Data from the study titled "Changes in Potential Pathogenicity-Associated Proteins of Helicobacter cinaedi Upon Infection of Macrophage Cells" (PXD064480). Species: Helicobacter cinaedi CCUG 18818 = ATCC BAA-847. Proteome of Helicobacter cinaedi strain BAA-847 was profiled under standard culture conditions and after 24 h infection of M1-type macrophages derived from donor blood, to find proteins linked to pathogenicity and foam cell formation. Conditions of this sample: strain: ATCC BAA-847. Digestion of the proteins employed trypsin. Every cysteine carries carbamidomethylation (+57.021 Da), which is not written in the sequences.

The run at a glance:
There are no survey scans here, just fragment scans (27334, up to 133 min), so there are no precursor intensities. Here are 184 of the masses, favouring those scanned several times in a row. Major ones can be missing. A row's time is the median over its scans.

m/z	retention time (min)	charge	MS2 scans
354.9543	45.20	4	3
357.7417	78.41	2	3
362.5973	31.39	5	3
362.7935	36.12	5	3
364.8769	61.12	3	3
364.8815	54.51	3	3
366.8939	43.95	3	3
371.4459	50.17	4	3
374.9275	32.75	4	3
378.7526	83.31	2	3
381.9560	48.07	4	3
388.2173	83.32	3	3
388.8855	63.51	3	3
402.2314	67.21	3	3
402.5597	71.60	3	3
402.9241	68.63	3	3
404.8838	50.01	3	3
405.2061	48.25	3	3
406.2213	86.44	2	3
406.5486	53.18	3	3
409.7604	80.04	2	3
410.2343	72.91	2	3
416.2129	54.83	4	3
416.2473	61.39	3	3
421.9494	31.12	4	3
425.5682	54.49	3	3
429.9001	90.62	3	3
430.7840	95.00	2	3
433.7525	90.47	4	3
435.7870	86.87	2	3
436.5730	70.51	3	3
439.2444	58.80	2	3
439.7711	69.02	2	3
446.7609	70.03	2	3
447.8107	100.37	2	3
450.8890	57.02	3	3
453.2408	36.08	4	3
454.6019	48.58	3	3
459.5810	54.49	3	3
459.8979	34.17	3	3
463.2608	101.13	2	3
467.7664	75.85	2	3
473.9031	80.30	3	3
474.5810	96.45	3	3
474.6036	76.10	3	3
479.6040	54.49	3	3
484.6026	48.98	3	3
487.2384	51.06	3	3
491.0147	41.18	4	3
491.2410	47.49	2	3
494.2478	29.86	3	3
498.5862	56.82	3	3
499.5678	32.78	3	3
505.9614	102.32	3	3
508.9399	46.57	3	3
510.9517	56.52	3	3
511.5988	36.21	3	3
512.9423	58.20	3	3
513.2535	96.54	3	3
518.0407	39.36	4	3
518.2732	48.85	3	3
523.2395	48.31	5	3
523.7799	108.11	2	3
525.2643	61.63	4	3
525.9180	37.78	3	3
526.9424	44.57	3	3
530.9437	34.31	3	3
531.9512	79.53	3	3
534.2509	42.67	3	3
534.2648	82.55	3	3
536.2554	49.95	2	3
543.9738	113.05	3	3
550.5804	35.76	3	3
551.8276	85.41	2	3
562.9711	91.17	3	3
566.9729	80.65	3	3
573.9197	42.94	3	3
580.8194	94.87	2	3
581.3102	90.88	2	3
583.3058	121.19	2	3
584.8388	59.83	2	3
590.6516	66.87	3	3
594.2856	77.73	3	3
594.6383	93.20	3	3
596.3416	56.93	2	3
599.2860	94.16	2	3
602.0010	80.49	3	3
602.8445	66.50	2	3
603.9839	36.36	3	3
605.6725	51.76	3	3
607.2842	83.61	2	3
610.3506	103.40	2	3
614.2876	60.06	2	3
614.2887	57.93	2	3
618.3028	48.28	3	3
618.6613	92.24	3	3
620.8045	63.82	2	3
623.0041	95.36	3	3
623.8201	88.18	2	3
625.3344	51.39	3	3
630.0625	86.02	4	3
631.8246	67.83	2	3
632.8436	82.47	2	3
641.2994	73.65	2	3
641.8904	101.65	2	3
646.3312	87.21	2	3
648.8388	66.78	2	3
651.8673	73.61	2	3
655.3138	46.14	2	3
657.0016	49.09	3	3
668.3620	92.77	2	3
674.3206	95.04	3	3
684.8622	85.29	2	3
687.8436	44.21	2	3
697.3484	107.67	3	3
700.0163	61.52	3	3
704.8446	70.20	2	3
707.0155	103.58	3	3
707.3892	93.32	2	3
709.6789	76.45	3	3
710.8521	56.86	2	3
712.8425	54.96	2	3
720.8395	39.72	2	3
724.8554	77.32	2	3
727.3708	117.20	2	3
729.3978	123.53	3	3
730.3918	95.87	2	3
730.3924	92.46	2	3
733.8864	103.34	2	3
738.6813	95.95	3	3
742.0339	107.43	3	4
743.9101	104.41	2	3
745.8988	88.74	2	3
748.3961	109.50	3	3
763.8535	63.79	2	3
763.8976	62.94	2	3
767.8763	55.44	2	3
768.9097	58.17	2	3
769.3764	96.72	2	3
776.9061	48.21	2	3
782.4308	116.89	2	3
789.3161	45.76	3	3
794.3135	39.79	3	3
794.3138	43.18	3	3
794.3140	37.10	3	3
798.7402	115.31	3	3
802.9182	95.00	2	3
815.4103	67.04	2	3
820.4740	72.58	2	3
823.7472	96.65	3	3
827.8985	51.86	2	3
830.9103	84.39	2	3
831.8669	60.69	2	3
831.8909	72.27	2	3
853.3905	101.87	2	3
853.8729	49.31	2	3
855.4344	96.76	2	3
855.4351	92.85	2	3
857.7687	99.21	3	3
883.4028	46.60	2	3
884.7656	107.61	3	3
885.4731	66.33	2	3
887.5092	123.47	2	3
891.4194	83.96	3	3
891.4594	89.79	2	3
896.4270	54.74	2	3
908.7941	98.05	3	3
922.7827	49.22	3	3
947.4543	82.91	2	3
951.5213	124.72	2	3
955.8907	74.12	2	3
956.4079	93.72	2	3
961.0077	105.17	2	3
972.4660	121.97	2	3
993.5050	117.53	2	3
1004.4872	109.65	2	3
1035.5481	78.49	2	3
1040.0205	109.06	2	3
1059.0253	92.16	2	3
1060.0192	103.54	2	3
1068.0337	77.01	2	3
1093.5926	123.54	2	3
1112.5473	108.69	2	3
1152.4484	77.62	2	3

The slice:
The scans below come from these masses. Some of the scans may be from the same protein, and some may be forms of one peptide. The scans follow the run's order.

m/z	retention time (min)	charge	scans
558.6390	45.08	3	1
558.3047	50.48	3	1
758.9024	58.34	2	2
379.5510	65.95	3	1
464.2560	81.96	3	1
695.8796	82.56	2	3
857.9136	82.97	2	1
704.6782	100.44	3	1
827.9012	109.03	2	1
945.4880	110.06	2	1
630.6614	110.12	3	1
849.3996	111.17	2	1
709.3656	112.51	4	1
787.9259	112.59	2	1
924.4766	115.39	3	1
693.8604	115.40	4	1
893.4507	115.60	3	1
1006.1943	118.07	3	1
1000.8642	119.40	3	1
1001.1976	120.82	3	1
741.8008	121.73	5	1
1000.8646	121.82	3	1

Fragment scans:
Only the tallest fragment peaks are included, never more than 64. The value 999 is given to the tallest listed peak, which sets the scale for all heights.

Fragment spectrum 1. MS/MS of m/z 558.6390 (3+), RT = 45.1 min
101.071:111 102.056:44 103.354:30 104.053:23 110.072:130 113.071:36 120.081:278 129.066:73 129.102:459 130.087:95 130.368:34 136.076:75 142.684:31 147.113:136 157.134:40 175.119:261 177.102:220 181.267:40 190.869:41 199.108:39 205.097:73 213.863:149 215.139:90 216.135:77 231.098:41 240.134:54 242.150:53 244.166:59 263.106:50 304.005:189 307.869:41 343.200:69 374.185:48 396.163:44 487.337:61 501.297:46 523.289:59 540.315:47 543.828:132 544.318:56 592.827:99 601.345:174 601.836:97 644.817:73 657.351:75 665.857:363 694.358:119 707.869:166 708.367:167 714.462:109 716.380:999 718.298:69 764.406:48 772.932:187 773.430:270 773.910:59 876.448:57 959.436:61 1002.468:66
Peak labels:
m/z 175.12: y1
m/z 487.34: y4
m/z 714.46: y6
m/z 543.83: y9²⁺
m/z 601.35: y10²⁺
m/z 665.86: y11²⁺
m/z 716.38: y12²⁺
m/z 772.93: y13²⁺
m/z 129.07: b2
m/z 242.15: b3
m/z 343.20: b4
m/z 959.44: b9
m/z 592.83: y10-NH3²⁺
m/z 657.35: y11-NH3²⁺
m/z 707.87: y12-NH3²⁺
m/z 764.41: y13-NH3²⁺
m/z 101.07: a2
m/z 215.14: internal IT
m/z 231.10: internal TE
m/z 102.06: immonium E
m/z 708.37: y12-NH3²⁺ iso1
m/z 773.43: y13²⁺ iso1
Best hit: GAITEDRTDLNALKR with an M+1 precursor [99%]

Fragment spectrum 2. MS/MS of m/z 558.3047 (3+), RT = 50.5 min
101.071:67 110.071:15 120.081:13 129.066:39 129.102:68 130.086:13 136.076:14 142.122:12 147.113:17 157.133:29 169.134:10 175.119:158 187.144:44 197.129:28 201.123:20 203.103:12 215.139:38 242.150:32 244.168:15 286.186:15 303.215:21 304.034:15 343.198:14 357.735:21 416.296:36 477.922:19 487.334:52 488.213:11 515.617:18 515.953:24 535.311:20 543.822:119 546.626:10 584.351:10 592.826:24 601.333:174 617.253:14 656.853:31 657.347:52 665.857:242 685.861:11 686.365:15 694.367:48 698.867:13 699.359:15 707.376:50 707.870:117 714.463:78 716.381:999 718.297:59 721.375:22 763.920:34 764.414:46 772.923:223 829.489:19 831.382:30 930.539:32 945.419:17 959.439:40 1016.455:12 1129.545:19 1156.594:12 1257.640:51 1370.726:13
Peak labels:
m/z 175.12: y1
m/z 303.22: y2
m/z 416.30: y3
m/z 487.33: y4
m/z 244.17: y4²⁺
m/z 714.46: y6
m/z 357.74: y6²⁺
m/z 829.49: y7
m/z 930.54: y8
m/z 543.82: y9²⁺
m/z 601.33: y10²⁺
m/z 665.86: y11²⁺
m/z 716.38: y12²⁺
m/z 477.92: y12³⁺
m/z 772.92: y13²⁺
m/z 515.62: y13³⁺
m/z 129.07: b2
m/z 242.15: b3
m/z 343.20: b4
m/z 959.44: b9
m/z 286.19: y2-NH3
m/z 584.35: y5-NH3
m/z 535.31: y9-NH3²⁺
m/z 592.83: y10-NH3²⁺
m/z 656.85: y11-H2O²⁺
m/z 657.35: y11-NH3²⁺
m/z 707.38: y12-H2O²⁺
m/z 707.87: y12-NH3²⁺
m/z 763.92: y13-H2O²⁺
m/z 764.41: y13-NH3²⁺
m/z 101.07: a2
m/z 187.14: internal IT-CO
m/z 197.13: internal IT-H2O
m/z 215.14: internal IT
m/z 488.21: internal DRTD
m/z 515.95: y13³⁺ iso1
Best hit: GAITEDRTDLNALKR [99%]

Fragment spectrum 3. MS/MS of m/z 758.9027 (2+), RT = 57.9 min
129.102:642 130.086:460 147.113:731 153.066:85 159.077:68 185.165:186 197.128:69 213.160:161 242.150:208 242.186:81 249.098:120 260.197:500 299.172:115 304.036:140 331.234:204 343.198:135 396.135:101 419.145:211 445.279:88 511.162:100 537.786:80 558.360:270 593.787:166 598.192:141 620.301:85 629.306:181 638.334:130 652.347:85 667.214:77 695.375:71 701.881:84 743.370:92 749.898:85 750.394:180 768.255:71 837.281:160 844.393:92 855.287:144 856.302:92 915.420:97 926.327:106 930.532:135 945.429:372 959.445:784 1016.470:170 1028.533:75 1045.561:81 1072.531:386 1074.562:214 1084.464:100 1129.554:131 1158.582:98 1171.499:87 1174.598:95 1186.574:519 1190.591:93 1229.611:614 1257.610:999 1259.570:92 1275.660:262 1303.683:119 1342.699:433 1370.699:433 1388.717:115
Relative to scan 2, this peptide measures about 156.10 Da lighter. The peaks in common include that scan's b3, b4 and b9. Moved by the same mass, divided by the ion's charge: that scan's y2 to 147.11 (y1 here), y3 to 260.20 (y2 here), y4 to 331.23 (y3 here), y6 to 558.36 (y5 here), y12²⁺ to 638.33 (y11²⁺ here).
Peak labels:
m/z 147.11: y1
m/z 260.20: y2
m/z 331.23: y3
m/z 445.28: y4
m/z 558.36: y5
m/z 930.53: y8
m/z 1045.56: y9
m/z 1174.60: y10
m/z 1275.66: y11
m/z 638.33: y11²⁺
m/z 1388.72: y12
m/z 242.15: b3
m/z 343.20: b4
m/z 743.37: b7
m/z 959.45: b9
m/z 1072.53: b10
m/z 1186.57: b11
m/z 593.79: b11²⁺
m/z 1257.61: b12
m/z 629.31: b12²⁺
m/z 1370.70: b13
m/z 129.10: y1-H2O
m/z 130.09: y1-NH3
m/z 242.19: y2-H2O
m/z 1028.53: y9-NH3
m/z 620.30: b12-H2O²⁺
m/z 1158.58: a11
m/z 1229.61: a12
m/z 1342.70: a13
m/z 749.90: p-H2O²⁺
m/z 750.39: p-NH3²⁺
m/z 299.17: internal LNA
Best hit: GAITEDRTDLNALK [99%]

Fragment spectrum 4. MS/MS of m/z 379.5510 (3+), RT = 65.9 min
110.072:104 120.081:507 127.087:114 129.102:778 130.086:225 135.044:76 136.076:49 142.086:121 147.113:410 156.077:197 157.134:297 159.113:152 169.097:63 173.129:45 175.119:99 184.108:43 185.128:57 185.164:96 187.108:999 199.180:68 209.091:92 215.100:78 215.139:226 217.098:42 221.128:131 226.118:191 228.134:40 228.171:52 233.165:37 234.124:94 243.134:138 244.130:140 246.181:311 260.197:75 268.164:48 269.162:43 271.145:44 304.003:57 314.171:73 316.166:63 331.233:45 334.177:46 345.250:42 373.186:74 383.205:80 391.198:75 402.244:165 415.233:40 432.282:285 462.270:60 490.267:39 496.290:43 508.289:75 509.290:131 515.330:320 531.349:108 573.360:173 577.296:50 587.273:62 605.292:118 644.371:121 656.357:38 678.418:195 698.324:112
Peak labels:
m/z 147.11: y1
m/z 246.18: y2
m/z 345.25: y3
m/z 173.13: y3²⁺
m/z 432.28: y4
m/z 531.35: y5
m/z 678.42: y6
m/z 215.10: b2
m/z 605.29: b5
m/z 129.10: y1-H2O
m/z 130.09: y1-NH3
m/z 228.17: y2-H2O
m/z 187.11: a2
m/z 577.30: a5
m/z 316.17: internal FVS-H2O
m/z 334.18: internal FVS
m/z 391.20: internal DKF
m/z 462.27: internal KFVS
m/z 490.27: internal VDKF
m/z 120.08: immonium F
Best hit: DVDKFVSVVK with an M+1 precursor [99%]

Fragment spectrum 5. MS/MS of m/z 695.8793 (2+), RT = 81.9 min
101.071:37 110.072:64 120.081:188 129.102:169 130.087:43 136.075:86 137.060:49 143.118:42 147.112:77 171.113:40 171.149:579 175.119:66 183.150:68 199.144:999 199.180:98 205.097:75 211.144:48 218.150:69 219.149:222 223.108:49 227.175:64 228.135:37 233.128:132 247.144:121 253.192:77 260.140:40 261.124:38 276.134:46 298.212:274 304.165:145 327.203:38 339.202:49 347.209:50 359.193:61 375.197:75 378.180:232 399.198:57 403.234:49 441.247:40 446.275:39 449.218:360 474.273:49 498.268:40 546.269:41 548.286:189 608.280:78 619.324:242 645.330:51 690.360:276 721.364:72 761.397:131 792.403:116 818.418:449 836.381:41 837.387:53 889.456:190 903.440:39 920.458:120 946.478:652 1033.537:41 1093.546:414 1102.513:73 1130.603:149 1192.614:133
Peak labels:
m/z 147.11: y1
m/z 218.15: y2
m/z 378.18: y3
m/z 449.22: y4
m/z 548.29: y5
m/z 619.32: y6
m/z 690.36: y7
m/z 761.40: y8
m/z 818.42: y9
m/z 889.46: y10
m/z 946.48: y11
m/z 1093.55: y12
m/z 1192.61: y13
m/z 199.14: b2
m/z 298.21: b3
m/z 129.10: y1-H2O
m/z 130.09: y1-NH3
m/z 171.15: a2
m/z 143.12: internal AV-CO
m/z 171.11: internal AV
m/z 205.10: internal FG
m/z 219.15: internal VF-CO
m/z 247.14: internal VF
m/z 276.13: internal FGA
m/z 304.17: internal VFG
m/z 403.23: internal VVFG
m/z 120.08: immonium F
Best hit: VVVFGAGAAAVACAK [99%]

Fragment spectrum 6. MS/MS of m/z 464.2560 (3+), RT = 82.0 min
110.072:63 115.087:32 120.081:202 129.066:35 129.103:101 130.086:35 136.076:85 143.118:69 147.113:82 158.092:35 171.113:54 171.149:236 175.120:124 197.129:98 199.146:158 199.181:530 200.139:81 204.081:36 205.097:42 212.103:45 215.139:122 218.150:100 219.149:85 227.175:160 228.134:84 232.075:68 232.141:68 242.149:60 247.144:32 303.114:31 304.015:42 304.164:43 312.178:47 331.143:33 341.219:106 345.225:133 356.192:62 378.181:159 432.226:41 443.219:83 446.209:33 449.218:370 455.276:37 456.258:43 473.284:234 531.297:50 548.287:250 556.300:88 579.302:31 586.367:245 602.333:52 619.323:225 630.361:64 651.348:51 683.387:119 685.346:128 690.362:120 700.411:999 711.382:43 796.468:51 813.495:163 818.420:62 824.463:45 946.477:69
The same neutral mass as scan 5, in a different charge state and at about the same time. The peaks in common include scan 5's y2, y3, y4, y5, y6, y7, y9 and y11.
Peak labels:
m/z 147.11: y1
m/z 218.15: y2
m/z 378.18: y3
m/z 449.22: y4
m/z 548.29: y5
m/z 619.32: y6
m/z 690.36: y7
m/z 818.42: y9
m/z 946.48: y11
m/z 199.15: b2
m/z 630.36: b7
m/z 129.10: y1-H2O
m/z 130.09: y1-NH3
m/z 200.14: y2-H2O
m/z 683.39: b8-H2O
m/z 171.15: a2
m/z 242.15: internal AAV
m/z 303.11: internal ACA
m/z 304.16: internal VFG
m/z 331.14: internal VAC
m/z 120.08: immonium F
Best hit: VVVFGAGAAAVACAK [99%]
Probably mixed in: LLNLQIGR (2+), giving y1 175.12, b2 227.18, y2 232.14, b3 341.22, y3 345.23, y4 473.28, y5 586.37, y6 700.41, y7 813.50

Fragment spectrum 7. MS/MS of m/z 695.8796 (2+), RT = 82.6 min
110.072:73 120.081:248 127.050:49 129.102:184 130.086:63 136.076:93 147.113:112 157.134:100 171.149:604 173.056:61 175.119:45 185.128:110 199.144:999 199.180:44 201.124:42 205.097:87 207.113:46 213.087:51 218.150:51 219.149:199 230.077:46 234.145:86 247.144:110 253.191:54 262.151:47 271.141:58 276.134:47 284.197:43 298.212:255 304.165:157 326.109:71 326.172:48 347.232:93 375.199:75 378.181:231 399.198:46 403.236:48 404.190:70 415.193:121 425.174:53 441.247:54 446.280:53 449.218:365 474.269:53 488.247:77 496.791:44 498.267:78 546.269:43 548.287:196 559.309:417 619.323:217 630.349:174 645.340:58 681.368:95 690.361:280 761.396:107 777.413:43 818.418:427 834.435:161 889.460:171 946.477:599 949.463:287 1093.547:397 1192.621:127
Same precursor as scan 5. The peaks in common include scan 5's y6, y7, y8, y9, y10, y11, y12 and y13.
Peak labels:
m/z 147.11: y1
m/z 218.15: y2
m/z 378.18: y3
m/z 449.22: y4
m/z 548.29: y5
m/z 619.32: y6
m/z 690.36: y7
m/z 761.40: y8
m/z 818.42: y9
m/z 889.46: y10
m/z 946.48: y11
m/z 1093.55: y12
m/z 1192.62: y13
m/z 199.14: b2
m/z 298.21: b3
m/z 129.10: y1-H2O
m/z 130.09: y1-NH3
m/z 201.12: y2-NH3
m/z 171.15: a2
m/z 205.10: internal FG
m/z 219.15: internal VF-CO
m/z 247.14: internal VF
m/z 271.14: internal AGAA
m/z 276.13: internal FGA
m/z 304.17: internal VFG
m/z 403.24: internal VVFG
m/z 120.08: immonium F
Best hit: VVVFGAGAAAVACAK [99%]

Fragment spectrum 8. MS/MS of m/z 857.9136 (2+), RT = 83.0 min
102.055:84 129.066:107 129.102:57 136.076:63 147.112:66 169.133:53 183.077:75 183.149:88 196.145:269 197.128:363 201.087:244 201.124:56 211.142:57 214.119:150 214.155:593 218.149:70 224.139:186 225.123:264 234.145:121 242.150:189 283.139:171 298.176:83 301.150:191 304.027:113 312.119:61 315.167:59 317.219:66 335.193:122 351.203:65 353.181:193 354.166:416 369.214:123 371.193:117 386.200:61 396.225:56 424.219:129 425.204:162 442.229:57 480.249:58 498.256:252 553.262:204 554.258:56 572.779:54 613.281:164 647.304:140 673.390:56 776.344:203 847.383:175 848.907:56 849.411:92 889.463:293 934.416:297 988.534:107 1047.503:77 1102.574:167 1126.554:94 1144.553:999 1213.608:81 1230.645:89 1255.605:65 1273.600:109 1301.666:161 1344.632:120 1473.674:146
Peak labels:
m/z 147.11: y1
m/z 234.15: y2
m/z 335.19: y3
m/z 498.26: y4
m/z 613.28: y5
m/z 776.34: y6
m/z 847.38: y7
m/z 934.42: y8
m/z 1047.50: y9
m/z 1144.55: y10
m/z 572.78: y10²⁺
m/z 1273.60: y11
m/z 1344.63: y12
m/z 1473.67: y13
m/z 242.15: b2
m/z 371.19: b3
m/z 442.23: b4
m/z 129.10: y1-H2O
m/z 480.25: y4-H2O
m/z 224.14: b2-H2O
m/z 225.12: b2-NH3
m/z 353.18: b3-H2O
m/z 354.17: b3-NH3
m/z 424.22: b4-H2O
m/z 425.20: b4-NH3
m/z 553.26: b5-H2O
m/z 214.16: a2
m/z 848.91: p-H2O²⁺
m/z 183.08: internal EA-H2O
m/z 183.15: internal PL-CO
m/z 201.09: internal EA
m/z 201.12: internal LS
m/z 211.14: internal PL
m/z 298.18: internal PLS
m/z 369.21: internal PLSA
m/z 647.30: internal PLSAYD
m/z 102.06: immonium E
m/z 136.08: immonium Y
m/z 849.41: p-H2O²⁺ iso1
Best hit: QIEAEPLSAYDYTSK [99%]
Probably mixed in: VNSLAQNVSENLEVAK (2+), giving b2 214.12, y2 218.15, b3 301.15, y3 317.22, y6 673.39, y8 889.46, y9 988.53, y10 1102.57, y12 1301.67

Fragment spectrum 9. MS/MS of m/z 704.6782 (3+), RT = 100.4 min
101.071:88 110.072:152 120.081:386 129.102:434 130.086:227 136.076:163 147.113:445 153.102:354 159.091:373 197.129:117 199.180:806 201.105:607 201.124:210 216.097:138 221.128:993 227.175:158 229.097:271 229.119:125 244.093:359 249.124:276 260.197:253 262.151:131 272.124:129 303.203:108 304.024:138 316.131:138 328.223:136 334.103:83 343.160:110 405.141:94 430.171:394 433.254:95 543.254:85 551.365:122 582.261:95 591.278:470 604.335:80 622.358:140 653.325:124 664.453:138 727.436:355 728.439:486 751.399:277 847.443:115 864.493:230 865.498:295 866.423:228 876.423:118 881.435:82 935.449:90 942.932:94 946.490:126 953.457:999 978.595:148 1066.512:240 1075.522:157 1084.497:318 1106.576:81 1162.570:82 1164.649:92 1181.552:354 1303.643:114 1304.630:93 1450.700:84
Peak labels:
m/z 147.11: y1
m/z 604.34: y5
m/z 946.49: y8
m/z 1075.52: y9
m/z 1303.64: y11
m/z 1450.70: y12
m/z 249.12: b2
m/z 591.28: b6
m/z 876.42: b16²⁺
m/z 129.10: y1-H2O
m/z 130.09: y1-NH3
m/z 221.13: a2
m/z 272.12: internal GVD
m/z 343.16: internal EVN
m/z 120.08: immonium F
Best hit: TFAGVDAFDIEVNEKDVDK [99%]

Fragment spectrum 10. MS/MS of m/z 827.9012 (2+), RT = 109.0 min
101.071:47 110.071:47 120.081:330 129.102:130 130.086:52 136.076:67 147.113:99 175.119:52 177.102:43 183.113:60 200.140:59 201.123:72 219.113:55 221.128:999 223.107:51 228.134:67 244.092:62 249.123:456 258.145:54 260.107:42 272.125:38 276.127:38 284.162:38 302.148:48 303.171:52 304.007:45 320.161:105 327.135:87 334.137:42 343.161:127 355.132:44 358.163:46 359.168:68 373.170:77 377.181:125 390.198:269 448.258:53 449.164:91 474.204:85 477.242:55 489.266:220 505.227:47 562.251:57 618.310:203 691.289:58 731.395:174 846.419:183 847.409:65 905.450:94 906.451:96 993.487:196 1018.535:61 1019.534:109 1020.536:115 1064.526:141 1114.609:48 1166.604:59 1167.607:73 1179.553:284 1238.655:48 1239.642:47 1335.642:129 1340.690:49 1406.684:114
Relative to scan 9, the neutral mass is about 457.22 Da lighter. The peaks in common include that scan's b2 and y1. Moved by the same mass: that scan's y8 to 489.27 (y4 here), y9 to 618.31 (y5 here), y11 to 846.42 (y7 here), y12 to 993.49 (y8 here).
Peak labels:
m/z 147.11: y1
m/z 390.20: y3
m/z 489.27: y4
m/z 618.31: y5
m/z 731.40: y6
m/z 846.42: y7
m/z 993.49: y8
m/z 1064.53: y9
m/z 1179.55: y10
m/z 1335.64: y12
m/z 1406.68: y13
m/z 249.12: b2
m/z 320.16: b3
m/z 377.18: b4
m/z 129.10: y1-H2O
m/z 130.09: y1-NH3
m/z 258.15: y2-H2O
m/z 373.17: y3-NH3
m/z 302.15: b3-H2O
m/z 359.17: b4-H2O
m/z 221.13: a2
m/z 219.11: internal FA
m/z 228.13: internal AGV
m/z 244.09: internal NE
m/z 272.13: internal GVD
m/z 334.14: internal DAF
m/z 343.16: internal EVN
m/z 358.16: internal DIE
m/z 449.16: internal DAFD
m/z 505.23: internal FDIE
m/z 120.08: immonium F
Best hit: TFAGVDAFDIEVNEK [99%]

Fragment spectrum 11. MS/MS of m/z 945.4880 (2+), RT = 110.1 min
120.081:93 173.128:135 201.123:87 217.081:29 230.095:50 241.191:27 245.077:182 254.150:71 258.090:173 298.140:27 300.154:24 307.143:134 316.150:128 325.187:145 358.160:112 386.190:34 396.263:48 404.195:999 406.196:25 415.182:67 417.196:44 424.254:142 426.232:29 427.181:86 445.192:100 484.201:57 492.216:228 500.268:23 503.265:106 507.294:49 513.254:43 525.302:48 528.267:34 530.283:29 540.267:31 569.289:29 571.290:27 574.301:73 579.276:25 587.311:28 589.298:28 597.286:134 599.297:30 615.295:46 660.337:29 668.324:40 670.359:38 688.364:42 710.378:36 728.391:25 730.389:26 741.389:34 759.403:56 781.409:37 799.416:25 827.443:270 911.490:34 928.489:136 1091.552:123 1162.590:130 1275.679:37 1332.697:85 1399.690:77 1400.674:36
Peak labels:
m/z 307.14: y2
m/z 404.20: y3
m/z 503.27: y4
m/z 574.30: y5
m/z 730.39: y7
m/z 827.44: y8
m/z 928.49: y9
m/z 1091.55: y10
m/z 1162.59: y11
m/z 1275.68: y12
m/z 1332.70: y13
m/z 201.12: b2
m/z 316.15: b3
m/z 445.19: b4
m/z 615.30: b6
m/z 799.42: b8
m/z 298.14: b3-H2O
m/z 427.18: b4-H2O
m/z 540.27: b5-H2O
m/z 597.29: b6-H2O
m/z 781.41: b8-H2O
m/z 173.13: a2
m/z 417.20: a4
m/z 217.08: internal DE-CO
m/z 230.10: internal PC-CO
m/z 245.08: internal DE
m/z 254.15: internal PGV
m/z 258.09: internal PC
m/z 300.15: internal ELG
m/z 325.19: internal PGVA
m/z 358.16: internal IDE
m/z 415.18: internal DELG
m/z 424.25: internal PGVAV
Best hit: SIDELGLAYTPGVAVPCK [99%]

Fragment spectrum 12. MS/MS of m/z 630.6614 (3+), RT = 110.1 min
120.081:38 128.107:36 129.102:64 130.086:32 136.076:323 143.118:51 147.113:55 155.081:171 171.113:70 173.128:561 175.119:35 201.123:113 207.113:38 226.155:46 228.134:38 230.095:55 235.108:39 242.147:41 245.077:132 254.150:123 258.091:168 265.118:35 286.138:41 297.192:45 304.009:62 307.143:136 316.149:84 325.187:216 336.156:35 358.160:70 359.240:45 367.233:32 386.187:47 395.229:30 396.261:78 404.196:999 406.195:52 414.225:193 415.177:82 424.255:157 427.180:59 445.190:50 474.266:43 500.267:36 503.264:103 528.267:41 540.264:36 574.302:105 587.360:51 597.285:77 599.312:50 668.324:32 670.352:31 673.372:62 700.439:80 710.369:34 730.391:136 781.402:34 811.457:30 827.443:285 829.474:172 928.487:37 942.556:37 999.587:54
The same neutral mass as scan 11, at another charge and at about the same time. The peaks in common include that scan's b4, y2, y3, y4, y5, y7, y8 and y9.
Peak labels:
m/z 147.11: y1
m/z 307.14: y2
m/z 404.20: y3
m/z 503.26: y4
m/z 574.30: y5
m/z 673.37: y6
m/z 730.39: y7
m/z 827.44: y8
m/z 414.23: y8²⁺
m/z 928.49: y9
m/z 201.12: b2
m/z 316.15: b3
m/z 445.19: b4
m/z 129.10: y1-H2O
m/z 130.09: y1-NH3
m/z 386.19: y3-H2O
m/z 427.18: b4-H2O
m/z 540.26: b5-H2O
m/z 597.29: b6-H2O
m/z 710.37: b7-H2O
m/z 781.40: b8-H2O
m/z 173.13: a2
m/z 143.12: internal LG-CO
m/z 155.08: internal PG
m/z 171.11: internal LG
m/z 207.11: internal AY-CO
m/z 228.13: internal GVA
m/z 230.10: internal PC-CO
m/z 235.11: internal AY
m/z 242.15: internal GLA
m/z 245.08: internal DE
m/z 254.15: internal PGV
m/z 258.09: internal PC
m/z 265.12: internal YT
m/z 325.19: internal PGVA
m/z 336.16: internal AYT
m/z 358.16: internal IDE
m/z 367.23: internal VAVP
m/z 424.26: internal PGVAV
m/z 136.08: immonium Y
Best hit: SIDELGLAYTPGVAVPCK [99%]

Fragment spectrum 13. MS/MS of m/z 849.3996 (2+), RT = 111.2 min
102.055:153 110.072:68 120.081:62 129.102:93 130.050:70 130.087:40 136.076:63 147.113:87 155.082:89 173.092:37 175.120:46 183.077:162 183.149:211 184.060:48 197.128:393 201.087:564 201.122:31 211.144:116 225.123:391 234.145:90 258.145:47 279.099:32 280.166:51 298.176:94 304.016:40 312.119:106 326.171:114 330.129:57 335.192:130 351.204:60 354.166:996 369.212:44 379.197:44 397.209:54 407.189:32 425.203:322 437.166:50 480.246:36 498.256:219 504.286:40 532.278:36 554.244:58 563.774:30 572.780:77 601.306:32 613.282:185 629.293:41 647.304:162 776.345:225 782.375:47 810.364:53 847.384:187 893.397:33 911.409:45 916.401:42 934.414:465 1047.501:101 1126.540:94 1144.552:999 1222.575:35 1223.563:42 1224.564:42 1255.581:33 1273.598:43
Relative to scan 8, the neutral mass is about 17.03 Da lighter. Shared peaks include that scan's y5, y6, y7, y8, y9, y10, y10²⁺ and y11. Shifted by that mass: scan 8's b2 to 225.12, b3 to 354.17, b4 to 425.20.
Peak labels:
m/z 147.11: y1
m/z 234.15: y2
m/z 335.19: y3
m/z 498.26: y4
m/z 613.28: y5
m/z 776.35: y6
m/z 847.38: y7
m/z 934.41: y8
m/z 1047.50: y9
m/z 1144.55: y10
m/z 572.78: y10²⁺
m/z 1273.60: y11
m/z 225.12: b2
m/z 354.17: b3
m/z 425.20: b4
m/z 554.24: b5
m/z 129.10: y1-H2O
m/z 130.09: y1-NH3
m/z 480.25: y4-H2O
m/z 916.40: y8-H2O
m/z 1126.54: y10-H2O
m/z 563.77: y10-H2O²⁺
m/z 1255.58: y11-H2O
m/z 407.19: b4-H2O
m/z 197.13: a2
m/z 326.17: a3
m/z 397.21: a4
m/z 173.09: internal EA-CO
m/z 183.08: internal EA-H2O
m/z 183.15: internal PL-CO
m/z 201.09: internal EA
m/z 201.12: internal LS
m/z 211.14: internal PL
m/z 279.10: internal YD
m/z 280.17: internal PLS-H2O
m/z 298.18: internal PLS
m/z 312.12: internal EAE-H2O
m/z 330.13: internal EAE
m/z 369.21: internal PLSA
m/z 437.17: internal SAYD
m/z 532.28: internal PLSAY
m/z 647.30: internal PLSAYD
m/z 102.06: immonium E
m/z 136.08: immonium Y
Best hit: [Gln->pyro-Glu]-QIEAEPLSAYDYTSK [99%]

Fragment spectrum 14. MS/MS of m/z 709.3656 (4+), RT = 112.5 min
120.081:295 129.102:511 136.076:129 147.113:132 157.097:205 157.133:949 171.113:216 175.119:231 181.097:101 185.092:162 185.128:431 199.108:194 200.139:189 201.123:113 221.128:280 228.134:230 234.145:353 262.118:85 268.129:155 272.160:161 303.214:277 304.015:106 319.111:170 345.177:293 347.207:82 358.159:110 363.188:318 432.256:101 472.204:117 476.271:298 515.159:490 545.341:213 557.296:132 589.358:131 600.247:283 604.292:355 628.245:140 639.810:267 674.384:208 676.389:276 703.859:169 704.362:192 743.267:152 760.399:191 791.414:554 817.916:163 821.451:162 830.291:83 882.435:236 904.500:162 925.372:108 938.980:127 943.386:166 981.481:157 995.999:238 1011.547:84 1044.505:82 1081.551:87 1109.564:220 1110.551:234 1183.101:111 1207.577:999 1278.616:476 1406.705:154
Peak labels:
m/z 175.12: y1
m/z 303.21: y2
m/z 432.26: y3
m/z 545.34: y4
m/z 674.38: y5
m/z 821.45: y6
m/z 981.48: y7
m/z 1207.58: y9
m/z 604.29: y9²⁺
m/z 1278.62: y10
m/z 639.81: y10²⁺
m/z 1406.71: y11
m/z 703.86: y11²⁺
m/z 760.40: y12²⁺
m/z 817.92: y13²⁺
m/z 882.44: y14²⁺
m/z 938.98: y15²⁺
m/z 996.00: y16²⁺
m/z 1109.56: y19²⁺
m/z 1183.10: y20²⁺
m/z 185.13: b2
m/z 272.16: b3
m/z 157.13: a2
m/z 157.10: internal SP-CO
m/z 171.11: internal GI
m/z 181.10: internal PT-H2O
m/z 185.09: internal SP
m/z 199.11: internal PT
m/z 200.14: internal KA
m/z 201.12: internal IS
m/z 228.13: internal IN
m/z 262.12: internal FGG
m/z 358.16: internal LED
m/z 472.20: internal NLED
m/z 120.08: immonium F
m/z 704.36: y11²⁺ iso1
Best hit: AISPTFGGINLEDIKAPECFEIEKR [99%]

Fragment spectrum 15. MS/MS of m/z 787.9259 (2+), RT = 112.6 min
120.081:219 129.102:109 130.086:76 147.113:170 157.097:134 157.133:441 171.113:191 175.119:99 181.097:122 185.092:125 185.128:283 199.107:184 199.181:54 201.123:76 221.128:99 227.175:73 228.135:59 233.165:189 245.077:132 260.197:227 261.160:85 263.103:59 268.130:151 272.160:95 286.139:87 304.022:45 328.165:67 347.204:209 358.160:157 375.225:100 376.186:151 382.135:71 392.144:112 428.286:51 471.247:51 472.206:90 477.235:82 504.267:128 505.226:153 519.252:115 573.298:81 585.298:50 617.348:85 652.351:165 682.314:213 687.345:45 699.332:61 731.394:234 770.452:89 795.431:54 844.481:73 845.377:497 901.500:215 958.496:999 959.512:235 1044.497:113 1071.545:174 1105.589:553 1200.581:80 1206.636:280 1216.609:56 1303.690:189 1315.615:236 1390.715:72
Against scan 14, the neutral mass is about 1259.60 Da lighter. The peaks in common include scan 14's b2 and b3. Shifted by that mass: that scan's y11 to 147.11 (y1 here).
Peak labels:
m/z 147.11: y1
m/z 260.20: y2
m/z 375.23: y3
m/z 504.27: y4
m/z 617.35: y5
m/z 731.39: y6
m/z 844.48: y7
m/z 901.50: y8
m/z 1105.59: y10
m/z 1206.64: y11
m/z 1303.69: y12
m/z 652.35: y12²⁺
m/z 1390.72: y13
m/z 185.13: b2
m/z 272.16: b3
m/z 958.50: b10
m/z 129.10: y1-H2O
m/z 130.09: y1-NH3
m/z 471.25: y9-NH3²⁺
m/z 687.35: y13-NH3²⁺
m/z 157.13: a2
m/z 157.10: internal SP-CO
m/z 171.11: internal GI
m/z 181.10: internal PT-H2O
m/z 185.09: internal SP
m/z 199.11: internal PT
m/z 201.12: internal IS
m/z 228.14: internal IN
m/z 245.08: internal ED
m/z 268.13: internal SPT-H2O
m/z 286.14: internal SPT
m/z 358.16: internal LED
m/z 472.21: internal NLED
m/z 120.08: immonium F
Best hit: AISPTFGGINLEDIK [99%]
Probably mixed in: LFDEIIYYGDTAR (2+), giving y1 175.12, b2 261.16, y3 347.20, b3 376.19, b4 505.23, y5 519.25, y6 682.31, y7 845.38, y9 1071.55, y11 1315.62

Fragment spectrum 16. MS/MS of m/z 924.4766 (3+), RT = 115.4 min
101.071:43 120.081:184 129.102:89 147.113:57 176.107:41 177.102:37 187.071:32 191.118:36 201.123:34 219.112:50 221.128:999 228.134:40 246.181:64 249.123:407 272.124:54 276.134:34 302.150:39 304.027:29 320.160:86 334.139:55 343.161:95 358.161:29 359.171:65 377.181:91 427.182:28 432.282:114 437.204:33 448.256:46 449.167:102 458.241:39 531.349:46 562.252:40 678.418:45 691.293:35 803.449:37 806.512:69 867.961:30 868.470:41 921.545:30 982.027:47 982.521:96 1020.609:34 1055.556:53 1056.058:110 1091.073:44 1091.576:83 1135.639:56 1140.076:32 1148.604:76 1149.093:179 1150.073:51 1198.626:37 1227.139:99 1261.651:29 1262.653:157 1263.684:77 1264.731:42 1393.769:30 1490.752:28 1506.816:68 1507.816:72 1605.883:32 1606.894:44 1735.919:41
Compared with scan 9, this peptide measures about 659.40 Da heavier. Recurring here: that scan's b2 and y1. Shifted by that mass: scan 9's y8 to 1605.88 (y14 here).
Peak labels:
m/z 147.11: y1
m/z 246.18: y2
m/z 432.28: y4
m/z 531.35: y5
m/z 678.42: y6
m/z 806.51: y7
m/z 921.55: y8
m/z 1020.61: y9
m/z 1135.64: y10
m/z 1506.82: y13
m/z 1605.88: y14
m/z 803.45: y14²⁺
m/z 867.96: y15²⁺
m/z 982.03: y17²⁺
m/z 1055.56: y18²⁺
m/z 1091.07: y19²⁺
m/z 249.12: b2
m/z 320.16: b3
m/z 377.18: b4
m/z 129.10: y1-H2O
m/z 1140.08: y20-NH3²⁺
m/z 302.15: b3-H2O
m/z 359.17: b4-H2O
m/z 458.24: b5-H2O
m/z 221.13: a2
m/z 187.07: internal DA
m/z 191.12: internal FA-CO
m/z 219.11: internal FA
m/z 228.13: internal AGV
m/z 272.12: internal GVD
m/z 276.13: internal FAG
m/z 334.14: internal DAF
m/z 343.16: internal EVN
m/z 358.16: internal DIE
m/z 449.17: internal DAFD
m/z 120.08: immonium F
m/z 868.47: y15²⁺ iso1
m/z 982.52: y17²⁺ iso1
m/z 1056.06: y18²⁺ iso1
m/z 1091.58: y19²⁺ iso1
m/z 1507.82: y13 iso1
m/z 1606.89: y14 iso1
Best hit: TFAGVDAFDIEVNEKDVDKFVSVVK [99%]

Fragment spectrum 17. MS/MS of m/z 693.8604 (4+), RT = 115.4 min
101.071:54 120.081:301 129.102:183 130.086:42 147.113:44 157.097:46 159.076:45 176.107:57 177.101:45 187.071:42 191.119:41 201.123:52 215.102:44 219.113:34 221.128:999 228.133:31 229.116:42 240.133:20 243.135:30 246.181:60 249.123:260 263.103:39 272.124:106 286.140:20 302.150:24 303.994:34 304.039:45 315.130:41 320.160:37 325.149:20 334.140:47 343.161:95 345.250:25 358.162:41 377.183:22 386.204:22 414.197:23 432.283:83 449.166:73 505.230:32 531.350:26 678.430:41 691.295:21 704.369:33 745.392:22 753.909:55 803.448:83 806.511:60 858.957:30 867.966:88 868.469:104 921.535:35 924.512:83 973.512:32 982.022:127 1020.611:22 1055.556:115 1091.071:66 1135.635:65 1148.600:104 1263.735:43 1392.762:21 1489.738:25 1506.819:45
Peak labels:
m/z 147.11: y1
m/z 246.18: y2
m/z 345.25: y3
m/z 432.28: y4
m/z 531.35: y5
m/z 678.43: y6
m/z 806.51: y7
m/z 921.54: y8
m/z 1020.61: y9
m/z 1135.64: y10
m/z 1263.74: y11
m/z 1392.76: y12
m/z 1506.82: y13
m/z 753.91: y13²⁺
m/z 803.45: y14²⁺
m/z 867.97: y15²⁺
m/z 924.51: y16²⁺
m/z 982.02: y17²⁺
m/z 1055.56: y18²⁺
m/z 1091.07: y19²⁺
m/z 1148.60: y20²⁺
m/z 249.12: b2
m/z 320.16: b3
m/z 377.18: b4
m/z 129.10: y1-H2O
m/z 130.09: y1-NH3
m/z 745.39: y13-NH3²⁺
m/z 858.96: y15-H2O²⁺
m/z 973.51: y17-NH3²⁺
m/z 302.15: b3-H2O
m/z 221.13: a2
m/z 157.10: internal GV
m/z 159.08: internal DA-CO
m/z 187.07: internal DA
m/z 191.12: internal FA-CO
m/z 201.12: internal DI-CO
m/z 215.10: internal VD
m/z 219.11: internal FA
m/z 228.13: internal AGV
m/z 229.12: internal DI
m/z 243.14: internal IE
m/z 263.10: internal FD
m/z 272.12: internal GVD
m/z 286.14: internal VDA
m/z 325.15: internal EVN-H2O
m/z 334.14: internal DAF
m/z 343.16: internal EVN
m/z 358.16: internal DIE
m/z 449.17: internal DAFD
m/z 505.23: internal FDIE
m/z 120.08: immonium F
m/z 868.47: y15²⁺ iso1
Best hit: TFAGVDAFDIEVNEKDVDKFVSVVK with an M+1 precursor [99%]

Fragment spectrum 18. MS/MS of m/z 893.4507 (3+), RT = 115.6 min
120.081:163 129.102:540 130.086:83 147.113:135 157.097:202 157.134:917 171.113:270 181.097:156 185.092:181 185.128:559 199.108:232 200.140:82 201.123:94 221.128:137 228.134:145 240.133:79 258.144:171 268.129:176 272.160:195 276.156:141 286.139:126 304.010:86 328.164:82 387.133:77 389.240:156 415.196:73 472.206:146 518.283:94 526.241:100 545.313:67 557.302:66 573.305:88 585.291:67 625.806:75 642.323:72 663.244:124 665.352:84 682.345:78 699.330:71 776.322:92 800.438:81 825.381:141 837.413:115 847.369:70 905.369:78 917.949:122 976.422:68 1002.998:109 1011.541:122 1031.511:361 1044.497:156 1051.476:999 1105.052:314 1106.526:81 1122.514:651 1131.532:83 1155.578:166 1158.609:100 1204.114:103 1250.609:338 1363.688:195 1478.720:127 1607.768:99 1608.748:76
Relative to scan 14, this peptide measures about 156.10 Da lighter. Shared peaks include scan 14's b2 and b3. Moved by the same mass: scan 14's y2 to 147.11 (y1 here), y3 to 276.16 (y2 here), y4 to 389.24 (y3 here), y5 to 518.28 (y4 here), y6 to 665.35 (y5 here).
Peak labels:
m/z 147.11: y1
m/z 276.16: y2
m/z 389.24: y3
m/z 518.28: y4
m/z 665.35: y5
m/z 825.38: y6
m/z 1051.48: y8
m/z 526.24: y8²⁺
m/z 1122.51: y9
m/z 1250.61: y10
m/z 625.81: y10²⁺
m/z 1363.69: y11
m/z 682.35: y11²⁺
m/z 1478.72: y12
m/z 1607.77: y13
m/z 917.95: y15²⁺
m/z 1003.00: y17²⁺
m/z 1031.51: y18²⁺
m/z 1105.05: y19²⁺
m/z 1155.58: y20²⁺
m/z 185.13: b2
m/z 272.16: b3
m/z 129.10: y1-H2O
m/z 130.09: y1-NH3
m/z 258.14: y2-H2O
m/z 157.13: a2
m/z 157.10: internal SP-CO
m/z 171.11: internal GI
m/z 181.10: internal PT-H2O
m/z 185.09: internal SP
m/z 199.11: internal PT
m/z 200.14: internal KA
m/z 201.12: internal IS
m/z 228.13: internal IN
m/z 268.13: internal SPT-H2O
m/z 286.14: internal SPT
m/z 387.13: internal PEC
m/z 472.21: internal NLED
m/z 573.31: internal PTFGGI
m/z 663.24: internal PECFE
m/z 120.08: immonium F
Best hit: AISPTFGGINLEDIKAPECFEIEK [99%]

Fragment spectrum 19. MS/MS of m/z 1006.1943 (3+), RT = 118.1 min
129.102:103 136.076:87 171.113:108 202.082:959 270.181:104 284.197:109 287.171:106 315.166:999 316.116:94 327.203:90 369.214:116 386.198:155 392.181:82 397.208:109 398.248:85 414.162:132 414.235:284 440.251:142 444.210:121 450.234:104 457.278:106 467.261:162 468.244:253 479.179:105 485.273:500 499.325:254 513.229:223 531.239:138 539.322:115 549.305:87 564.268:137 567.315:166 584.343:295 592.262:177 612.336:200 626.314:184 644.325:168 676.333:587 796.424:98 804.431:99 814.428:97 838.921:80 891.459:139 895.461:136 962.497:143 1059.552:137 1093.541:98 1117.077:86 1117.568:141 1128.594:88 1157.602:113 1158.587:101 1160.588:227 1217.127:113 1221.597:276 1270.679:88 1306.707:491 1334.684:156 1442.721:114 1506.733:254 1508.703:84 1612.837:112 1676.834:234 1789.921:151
Peak labels:
m/z 676.33: y6
m/z 804.43: y7
m/z 891.46: y8
m/z 962.50: y9
m/z 1093.54: y10
m/z 1221.60: y12
m/z 1334.68: y13
m/z 1506.73: y15
m/z 1676.83: y17
m/z 838.92: y17²⁺
m/z 1789.92: y18
m/z 895.46: y18²⁺
m/z 1059.55: y22²⁺
m/z 1117.08: y23²⁺
m/z 1160.59: y24²⁺
m/z 1217.13: y25²⁺
m/z 202.08: b2
m/z 315.17: b3
m/z 414.24: b4
m/z 485.27: b5
m/z 584.34: b6
m/z 1128.59: b12
m/z 129.10: y1-H2O
m/z 612.34: y6-CH4SO
m/z 1157.60: y12-CH4SO
m/z 1270.68: y13-CH4SO
m/z 1612.84: y17-CH4SO
m/z 397.21: b4-NH3
m/z 467.26: b5-H2O
m/z 468.24: b5-NH3
m/z 567.32: b6-NH3
m/z 287.17: a3
m/z 457.28: a5
m/z 171.11: internal VA
m/z 270.18: internal VAV
m/z 284.20: internal LVA
m/z 327.20: internal NLV
m/z 1117.57: y23²⁺ iso1
Best hit: SNLVAVISN[Deamidated]GTAVLGLGDIGAMASKPVM[Oxidation]EGK [98%]

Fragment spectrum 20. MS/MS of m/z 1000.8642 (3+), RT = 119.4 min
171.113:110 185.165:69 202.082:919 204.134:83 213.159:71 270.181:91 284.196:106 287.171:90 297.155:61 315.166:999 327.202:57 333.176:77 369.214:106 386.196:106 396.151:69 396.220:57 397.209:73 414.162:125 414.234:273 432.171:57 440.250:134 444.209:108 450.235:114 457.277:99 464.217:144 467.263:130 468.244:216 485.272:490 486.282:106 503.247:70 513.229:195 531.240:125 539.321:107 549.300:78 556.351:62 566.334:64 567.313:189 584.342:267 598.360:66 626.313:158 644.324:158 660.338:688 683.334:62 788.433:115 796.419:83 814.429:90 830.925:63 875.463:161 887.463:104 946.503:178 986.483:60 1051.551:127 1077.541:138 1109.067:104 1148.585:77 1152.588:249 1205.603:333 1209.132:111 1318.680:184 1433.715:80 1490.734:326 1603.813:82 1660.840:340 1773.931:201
Relative to scan 19, this peptide measures about 15.99 Da lighter. The peaks in common include scan 19's b2, b3, b4, b5 and b6. Moved by the same mass: scan 19's y6 to 660.34, y7 to 788.43, y8 to 875.46, y9 to 946.50, y10 to 1077.54.
Peak labels:
m/z 204.13: y2
m/z 333.18: y3
m/z 464.22: y4
m/z 660.34: y6
m/z 788.43: y7
m/z 875.46: y8
m/z 946.50: y9
m/z 1077.54: y10
m/z 1148.59: y11
m/z 1205.60: y12
m/z 1318.68: y13
m/z 1433.72: y14
m/z 1490.73: y15
m/z 1603.81: y16
m/z 1660.84: y17
m/z 830.93: y17²⁺
m/z 1773.93: y18
m/z 887.46: y18²⁺
m/z 1051.55: y22²⁺
m/z 1109.07: y23²⁺
m/z 1152.59: y24²⁺
m/z 1209.13: y25²⁺
m/z 202.08: b2
m/z 315.17: b3
m/z 414.23: b4
m/z 485.27: b5
m/z 584.34: b6
m/z 297.16: b3-H2O
m/z 396.22: b4-H2O
m/z 397.21: b4-NH3
m/z 467.26: b5-H2O
m/z 468.24: b5-NH3
m/z 566.33: b6-H2O
m/z 567.31: b6-NH3
m/z 287.17: a3
m/z 457.28: a5
m/z 171.11: internal VA
m/z 185.17: internal LV-CO
m/z 213.16: internal LV
m/z 270.18: internal VAV
m/z 284.20: internal LVA
m/z 327.20: internal NLV
Best hit: SNLVAVISN[Deamidated]GTAVLGLGDIGAMASKPVMEGK [98%]

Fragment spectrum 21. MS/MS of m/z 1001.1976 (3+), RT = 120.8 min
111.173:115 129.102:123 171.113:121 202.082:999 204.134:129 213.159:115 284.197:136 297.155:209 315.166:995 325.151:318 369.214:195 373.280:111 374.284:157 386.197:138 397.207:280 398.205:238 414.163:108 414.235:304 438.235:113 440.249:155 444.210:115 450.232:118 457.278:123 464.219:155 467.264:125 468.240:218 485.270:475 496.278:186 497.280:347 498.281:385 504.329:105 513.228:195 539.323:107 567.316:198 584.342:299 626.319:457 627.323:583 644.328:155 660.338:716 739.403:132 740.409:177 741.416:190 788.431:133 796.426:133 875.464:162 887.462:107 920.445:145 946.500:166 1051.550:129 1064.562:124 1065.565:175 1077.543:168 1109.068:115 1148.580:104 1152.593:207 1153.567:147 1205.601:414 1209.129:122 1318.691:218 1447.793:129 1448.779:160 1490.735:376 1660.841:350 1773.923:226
Peak labels:
m/z 204.13: y2
m/z 464.22: y4
m/z 660.34: y6
m/z 788.43: y7
m/z 875.46: y8
m/z 438.24: y8²⁺
m/z 946.50: y9
m/z 1077.54: y10
m/z 1148.58: y11
m/z 1205.60: y12
m/z 1318.69: y13
m/z 1490.74: y15
m/z 1660.84: y17
m/z 1773.92: y18
m/z 887.46: y18²⁺
m/z 1051.55: y22²⁺
m/z 1109.07: y23²⁺
m/z 1152.59: y24²⁺
m/z 1209.13: y25²⁺
m/z 202.08: b2
m/z 315.17: b3
m/z 414.24: b4
m/z 485.27: b5
m/z 584.34: b6
m/z 129.10: y1-H2O
m/z 297.16: b3-H2O
m/z 397.21: b4-NH3
m/z 467.26: b5-H2O
m/z 468.24: b5-NH3
m/z 567.32: b6-NH3
m/z 457.28: a5
m/z 171.11: internal VA
m/z 213.16: internal LV
m/z 284.20: internal LVA
Best hit: SNLVAVISN[Deamidated]GTAVLGLGDIGAMASKPVMEGK with an M+1 precursor [90%]

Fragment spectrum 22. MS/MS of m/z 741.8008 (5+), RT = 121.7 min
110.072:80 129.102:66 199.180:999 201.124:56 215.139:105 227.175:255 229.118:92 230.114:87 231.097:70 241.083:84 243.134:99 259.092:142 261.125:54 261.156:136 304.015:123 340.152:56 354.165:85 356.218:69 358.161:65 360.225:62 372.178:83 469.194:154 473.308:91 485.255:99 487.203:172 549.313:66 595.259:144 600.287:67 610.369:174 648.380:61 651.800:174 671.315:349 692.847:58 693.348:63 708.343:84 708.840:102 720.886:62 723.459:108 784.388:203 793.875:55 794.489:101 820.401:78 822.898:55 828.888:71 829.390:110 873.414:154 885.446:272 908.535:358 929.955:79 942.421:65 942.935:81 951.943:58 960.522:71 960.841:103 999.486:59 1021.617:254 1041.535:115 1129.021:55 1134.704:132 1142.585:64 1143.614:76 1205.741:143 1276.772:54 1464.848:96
Peak labels:
m/z 261.16: y2
m/z 360.23: y3
m/z 473.31: y4
m/z 610.37: y5
m/z 723.46: y6
m/z 794.49: y7
m/z 908.54: y8
m/z 1021.62: y9
m/z 1134.70: y10
m/z 1205.74: y11
m/z 1276.77: y12
m/z 1464.85: y14
m/z 960.52: y27³⁺
m/z 227.18: b2
m/z 356.22: b3
m/z 485.26: b4
m/z 129.10: y1-H2O
m/z 199.18: a2
m/z 201.12: internal IS
m/z 215.14: internal IE-CO
m/z 229.12: internal LD
m/z 230.11: internal GTA
m/z 231.10: internal EE-CO
m/z 241.08: internal EE-H2O
m/z 243.13: internal IE
m/z 259.09: internal EE
m/z 340.15: internal ELD-H2O
m/z 354.17: internal IEE-H2O
m/z 358.16: internal ELD
m/z 372.18: internal IEE
m/z 487.20: internal EELD
m/z 110.07: immonium H
Best hit: LIEELDIPVMHDDQHGTAIISTAAIINALHLVNK [90%]

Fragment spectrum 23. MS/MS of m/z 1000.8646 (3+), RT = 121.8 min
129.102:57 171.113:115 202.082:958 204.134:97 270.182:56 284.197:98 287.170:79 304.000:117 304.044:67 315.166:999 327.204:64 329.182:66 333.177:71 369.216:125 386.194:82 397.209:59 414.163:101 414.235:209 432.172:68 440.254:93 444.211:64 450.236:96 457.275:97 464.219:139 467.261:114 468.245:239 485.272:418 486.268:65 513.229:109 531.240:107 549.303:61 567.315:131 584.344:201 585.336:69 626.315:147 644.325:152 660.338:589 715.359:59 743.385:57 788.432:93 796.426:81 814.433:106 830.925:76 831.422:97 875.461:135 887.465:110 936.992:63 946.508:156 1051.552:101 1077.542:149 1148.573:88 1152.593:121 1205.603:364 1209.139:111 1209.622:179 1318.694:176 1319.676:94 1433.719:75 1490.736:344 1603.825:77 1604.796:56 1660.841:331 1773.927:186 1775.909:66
Same precursor as scan 20, but 2 min later. The peaks in common include scan 20's y15, y16, y17, y17²⁺, y18, y18²⁺, y22²⁺ and y24²⁺.
Peak labels:
m/z 204.13: y2
m/z 333.18: y3
m/z 464.22: y4
m/z 660.34: y6
m/z 788.43: y7
m/z 875.46: y8
m/z 946.51: y9
m/z 1077.54: y10
m/z 1148.57: y11
m/z 1205.60: y12
m/z 1318.69: y13
m/z 1433.72: y14
m/z 1490.74: y15
m/z 1603.83: y16
m/z 1660.84: y17
m/z 830.93: y17²⁺
m/z 1773.93: y18
m/z 887.47: y18²⁺
m/z 936.99: y19²⁺
m/z 1051.55: y22²⁺
m/z 1152.59: y24²⁺
m/z 202.08: b2
m/z 315.17: b3
m/z 414.24: b4
m/z 485.27: b5
m/z 584.34: b6
m/z 129.10: y1-H2O
m/z 397.21: b4-NH3
m/z 467.26: b5-H2O
m/z 468.25: b5-NH3
m/z 567.32: b6-NH3
m/z 287.17: a3
m/z 457.28: a5
m/z 171.11: internal VA
m/z 270.18: internal VAV
m/z 284.20: internal LVA
m/z 327.20: internal NLV
m/z 329.18: internal GTAV
m/z 831.42: y17²⁺ iso1
Best hit: SNLVAVISN[Deamidated]GTAVLGLGDIGAMASKPVMEGK [95%]

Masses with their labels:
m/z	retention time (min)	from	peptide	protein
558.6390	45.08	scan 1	GAITEDRTDLNALKR with an M+1 precursor	Malate oxidoreductase (A0AAI8MKS2)
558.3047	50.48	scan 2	GAITEDRTDLNALKR	Malate oxidoreductase (A0AAI8MKS2)
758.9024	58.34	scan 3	GAITEDRTDLNALK	Malate oxidoreductase (A0AAI8MKS2)
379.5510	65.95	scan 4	DVDKFVSVVK with an M+1 precursor	Malate oxidoreductase (A0AAI8MKS2)
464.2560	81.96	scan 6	VVVFGAGAAAVACAK	Malate oxidoreductase (A0AAI8MKS2)
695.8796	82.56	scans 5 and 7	VVVFGAGAAAVACAK	Malate oxidoreductase (A0AAI8MKS2)
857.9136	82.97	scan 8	QIEAEPLSAYDYTSK	Malate oxidoreductase (A0AAI8MKS2)
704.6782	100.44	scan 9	TFAGVDAFDIEVNEKDVDK	Malate oxidoreductase (A0AAI8MKS2)
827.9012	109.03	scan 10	TFAGVDAFDIEVNEK	Malate oxidoreductase (A0AAI8MKS2)
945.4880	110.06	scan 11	SIDELGLAYTPGVAVPCK	Malate oxidoreductase (A0AAI8MKS2)
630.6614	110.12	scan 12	SIDELGLAYTPGVAVPCK	Malate oxidoreductase (A0AAI8MKS2)
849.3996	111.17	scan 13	[Gln->pyro-Glu]-QIEAEPLSAYDYTSK	Malate oxidoreductase (A0AAI8MKS2)
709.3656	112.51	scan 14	AISPTFGGINLEDIKAPECFEIEKR	Malate oxidoreductase (A0AAI8MKS2)
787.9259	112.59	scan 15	AISPTFGGINLEDIK	Malate oxidoreductase (A0AAI8MKS2)
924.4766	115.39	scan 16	TFAGVDAFDIEVNEKDVDKFVSVVK	Malate oxidoreductase (A0AAI8MKS2)
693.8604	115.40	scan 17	TFAGVDAFDIEVNEKDVDKFVSVVK with an M+1 precursor	Malate oxidoreductase (A0AAI8MKS2)
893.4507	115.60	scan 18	AISPTFGGINLEDIKAPECFEIEK	Malate oxidoreductase (A0AAI8MKS2)
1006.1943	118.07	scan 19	SNLVAVISN[Deamidated]GTAVLGLGDIGAMASKPVM[Oxidation]EGK	Malate oxidoreductase (A0AAI8MKS2)
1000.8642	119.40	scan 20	SNLVAVISN[Deamidated]GTAVLGLGDIGAMASKPVMEGK	Malate oxidoreductase (A0AAI8MKS2)
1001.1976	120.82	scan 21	SNLVAVISN[Deamidated]GTAVLGLGDIGAMASKPVMEGK with an M+1 precursor	Malate oxidoreductase (A0AAI8MKS2)
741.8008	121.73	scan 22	LIEELDIPVMHDDQHGTAIISTAAIINALHLVNK	Malate oxidoreductase (A0AAI8MKS2)
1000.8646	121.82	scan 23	SNLVAVISN[Deamidated]GTAVLGLGDIGAMASKPVMEGK	Malate oxidoreductase (A0AAI8MKS2)

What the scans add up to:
- Scans 1, 2, 3, 4, 5, 6, 7, 8, 9, 10, 11, 12, 13, 14, 15, 16, 17, 18, 19, 20, 21, 22 and 23: 14 peptides of Malate oxidoreductase (HCBAA847_0111, A0AAI8MKS2). These scans cover residues 32-95, 101-184, 191-205 and 222-236 of its 404 residues.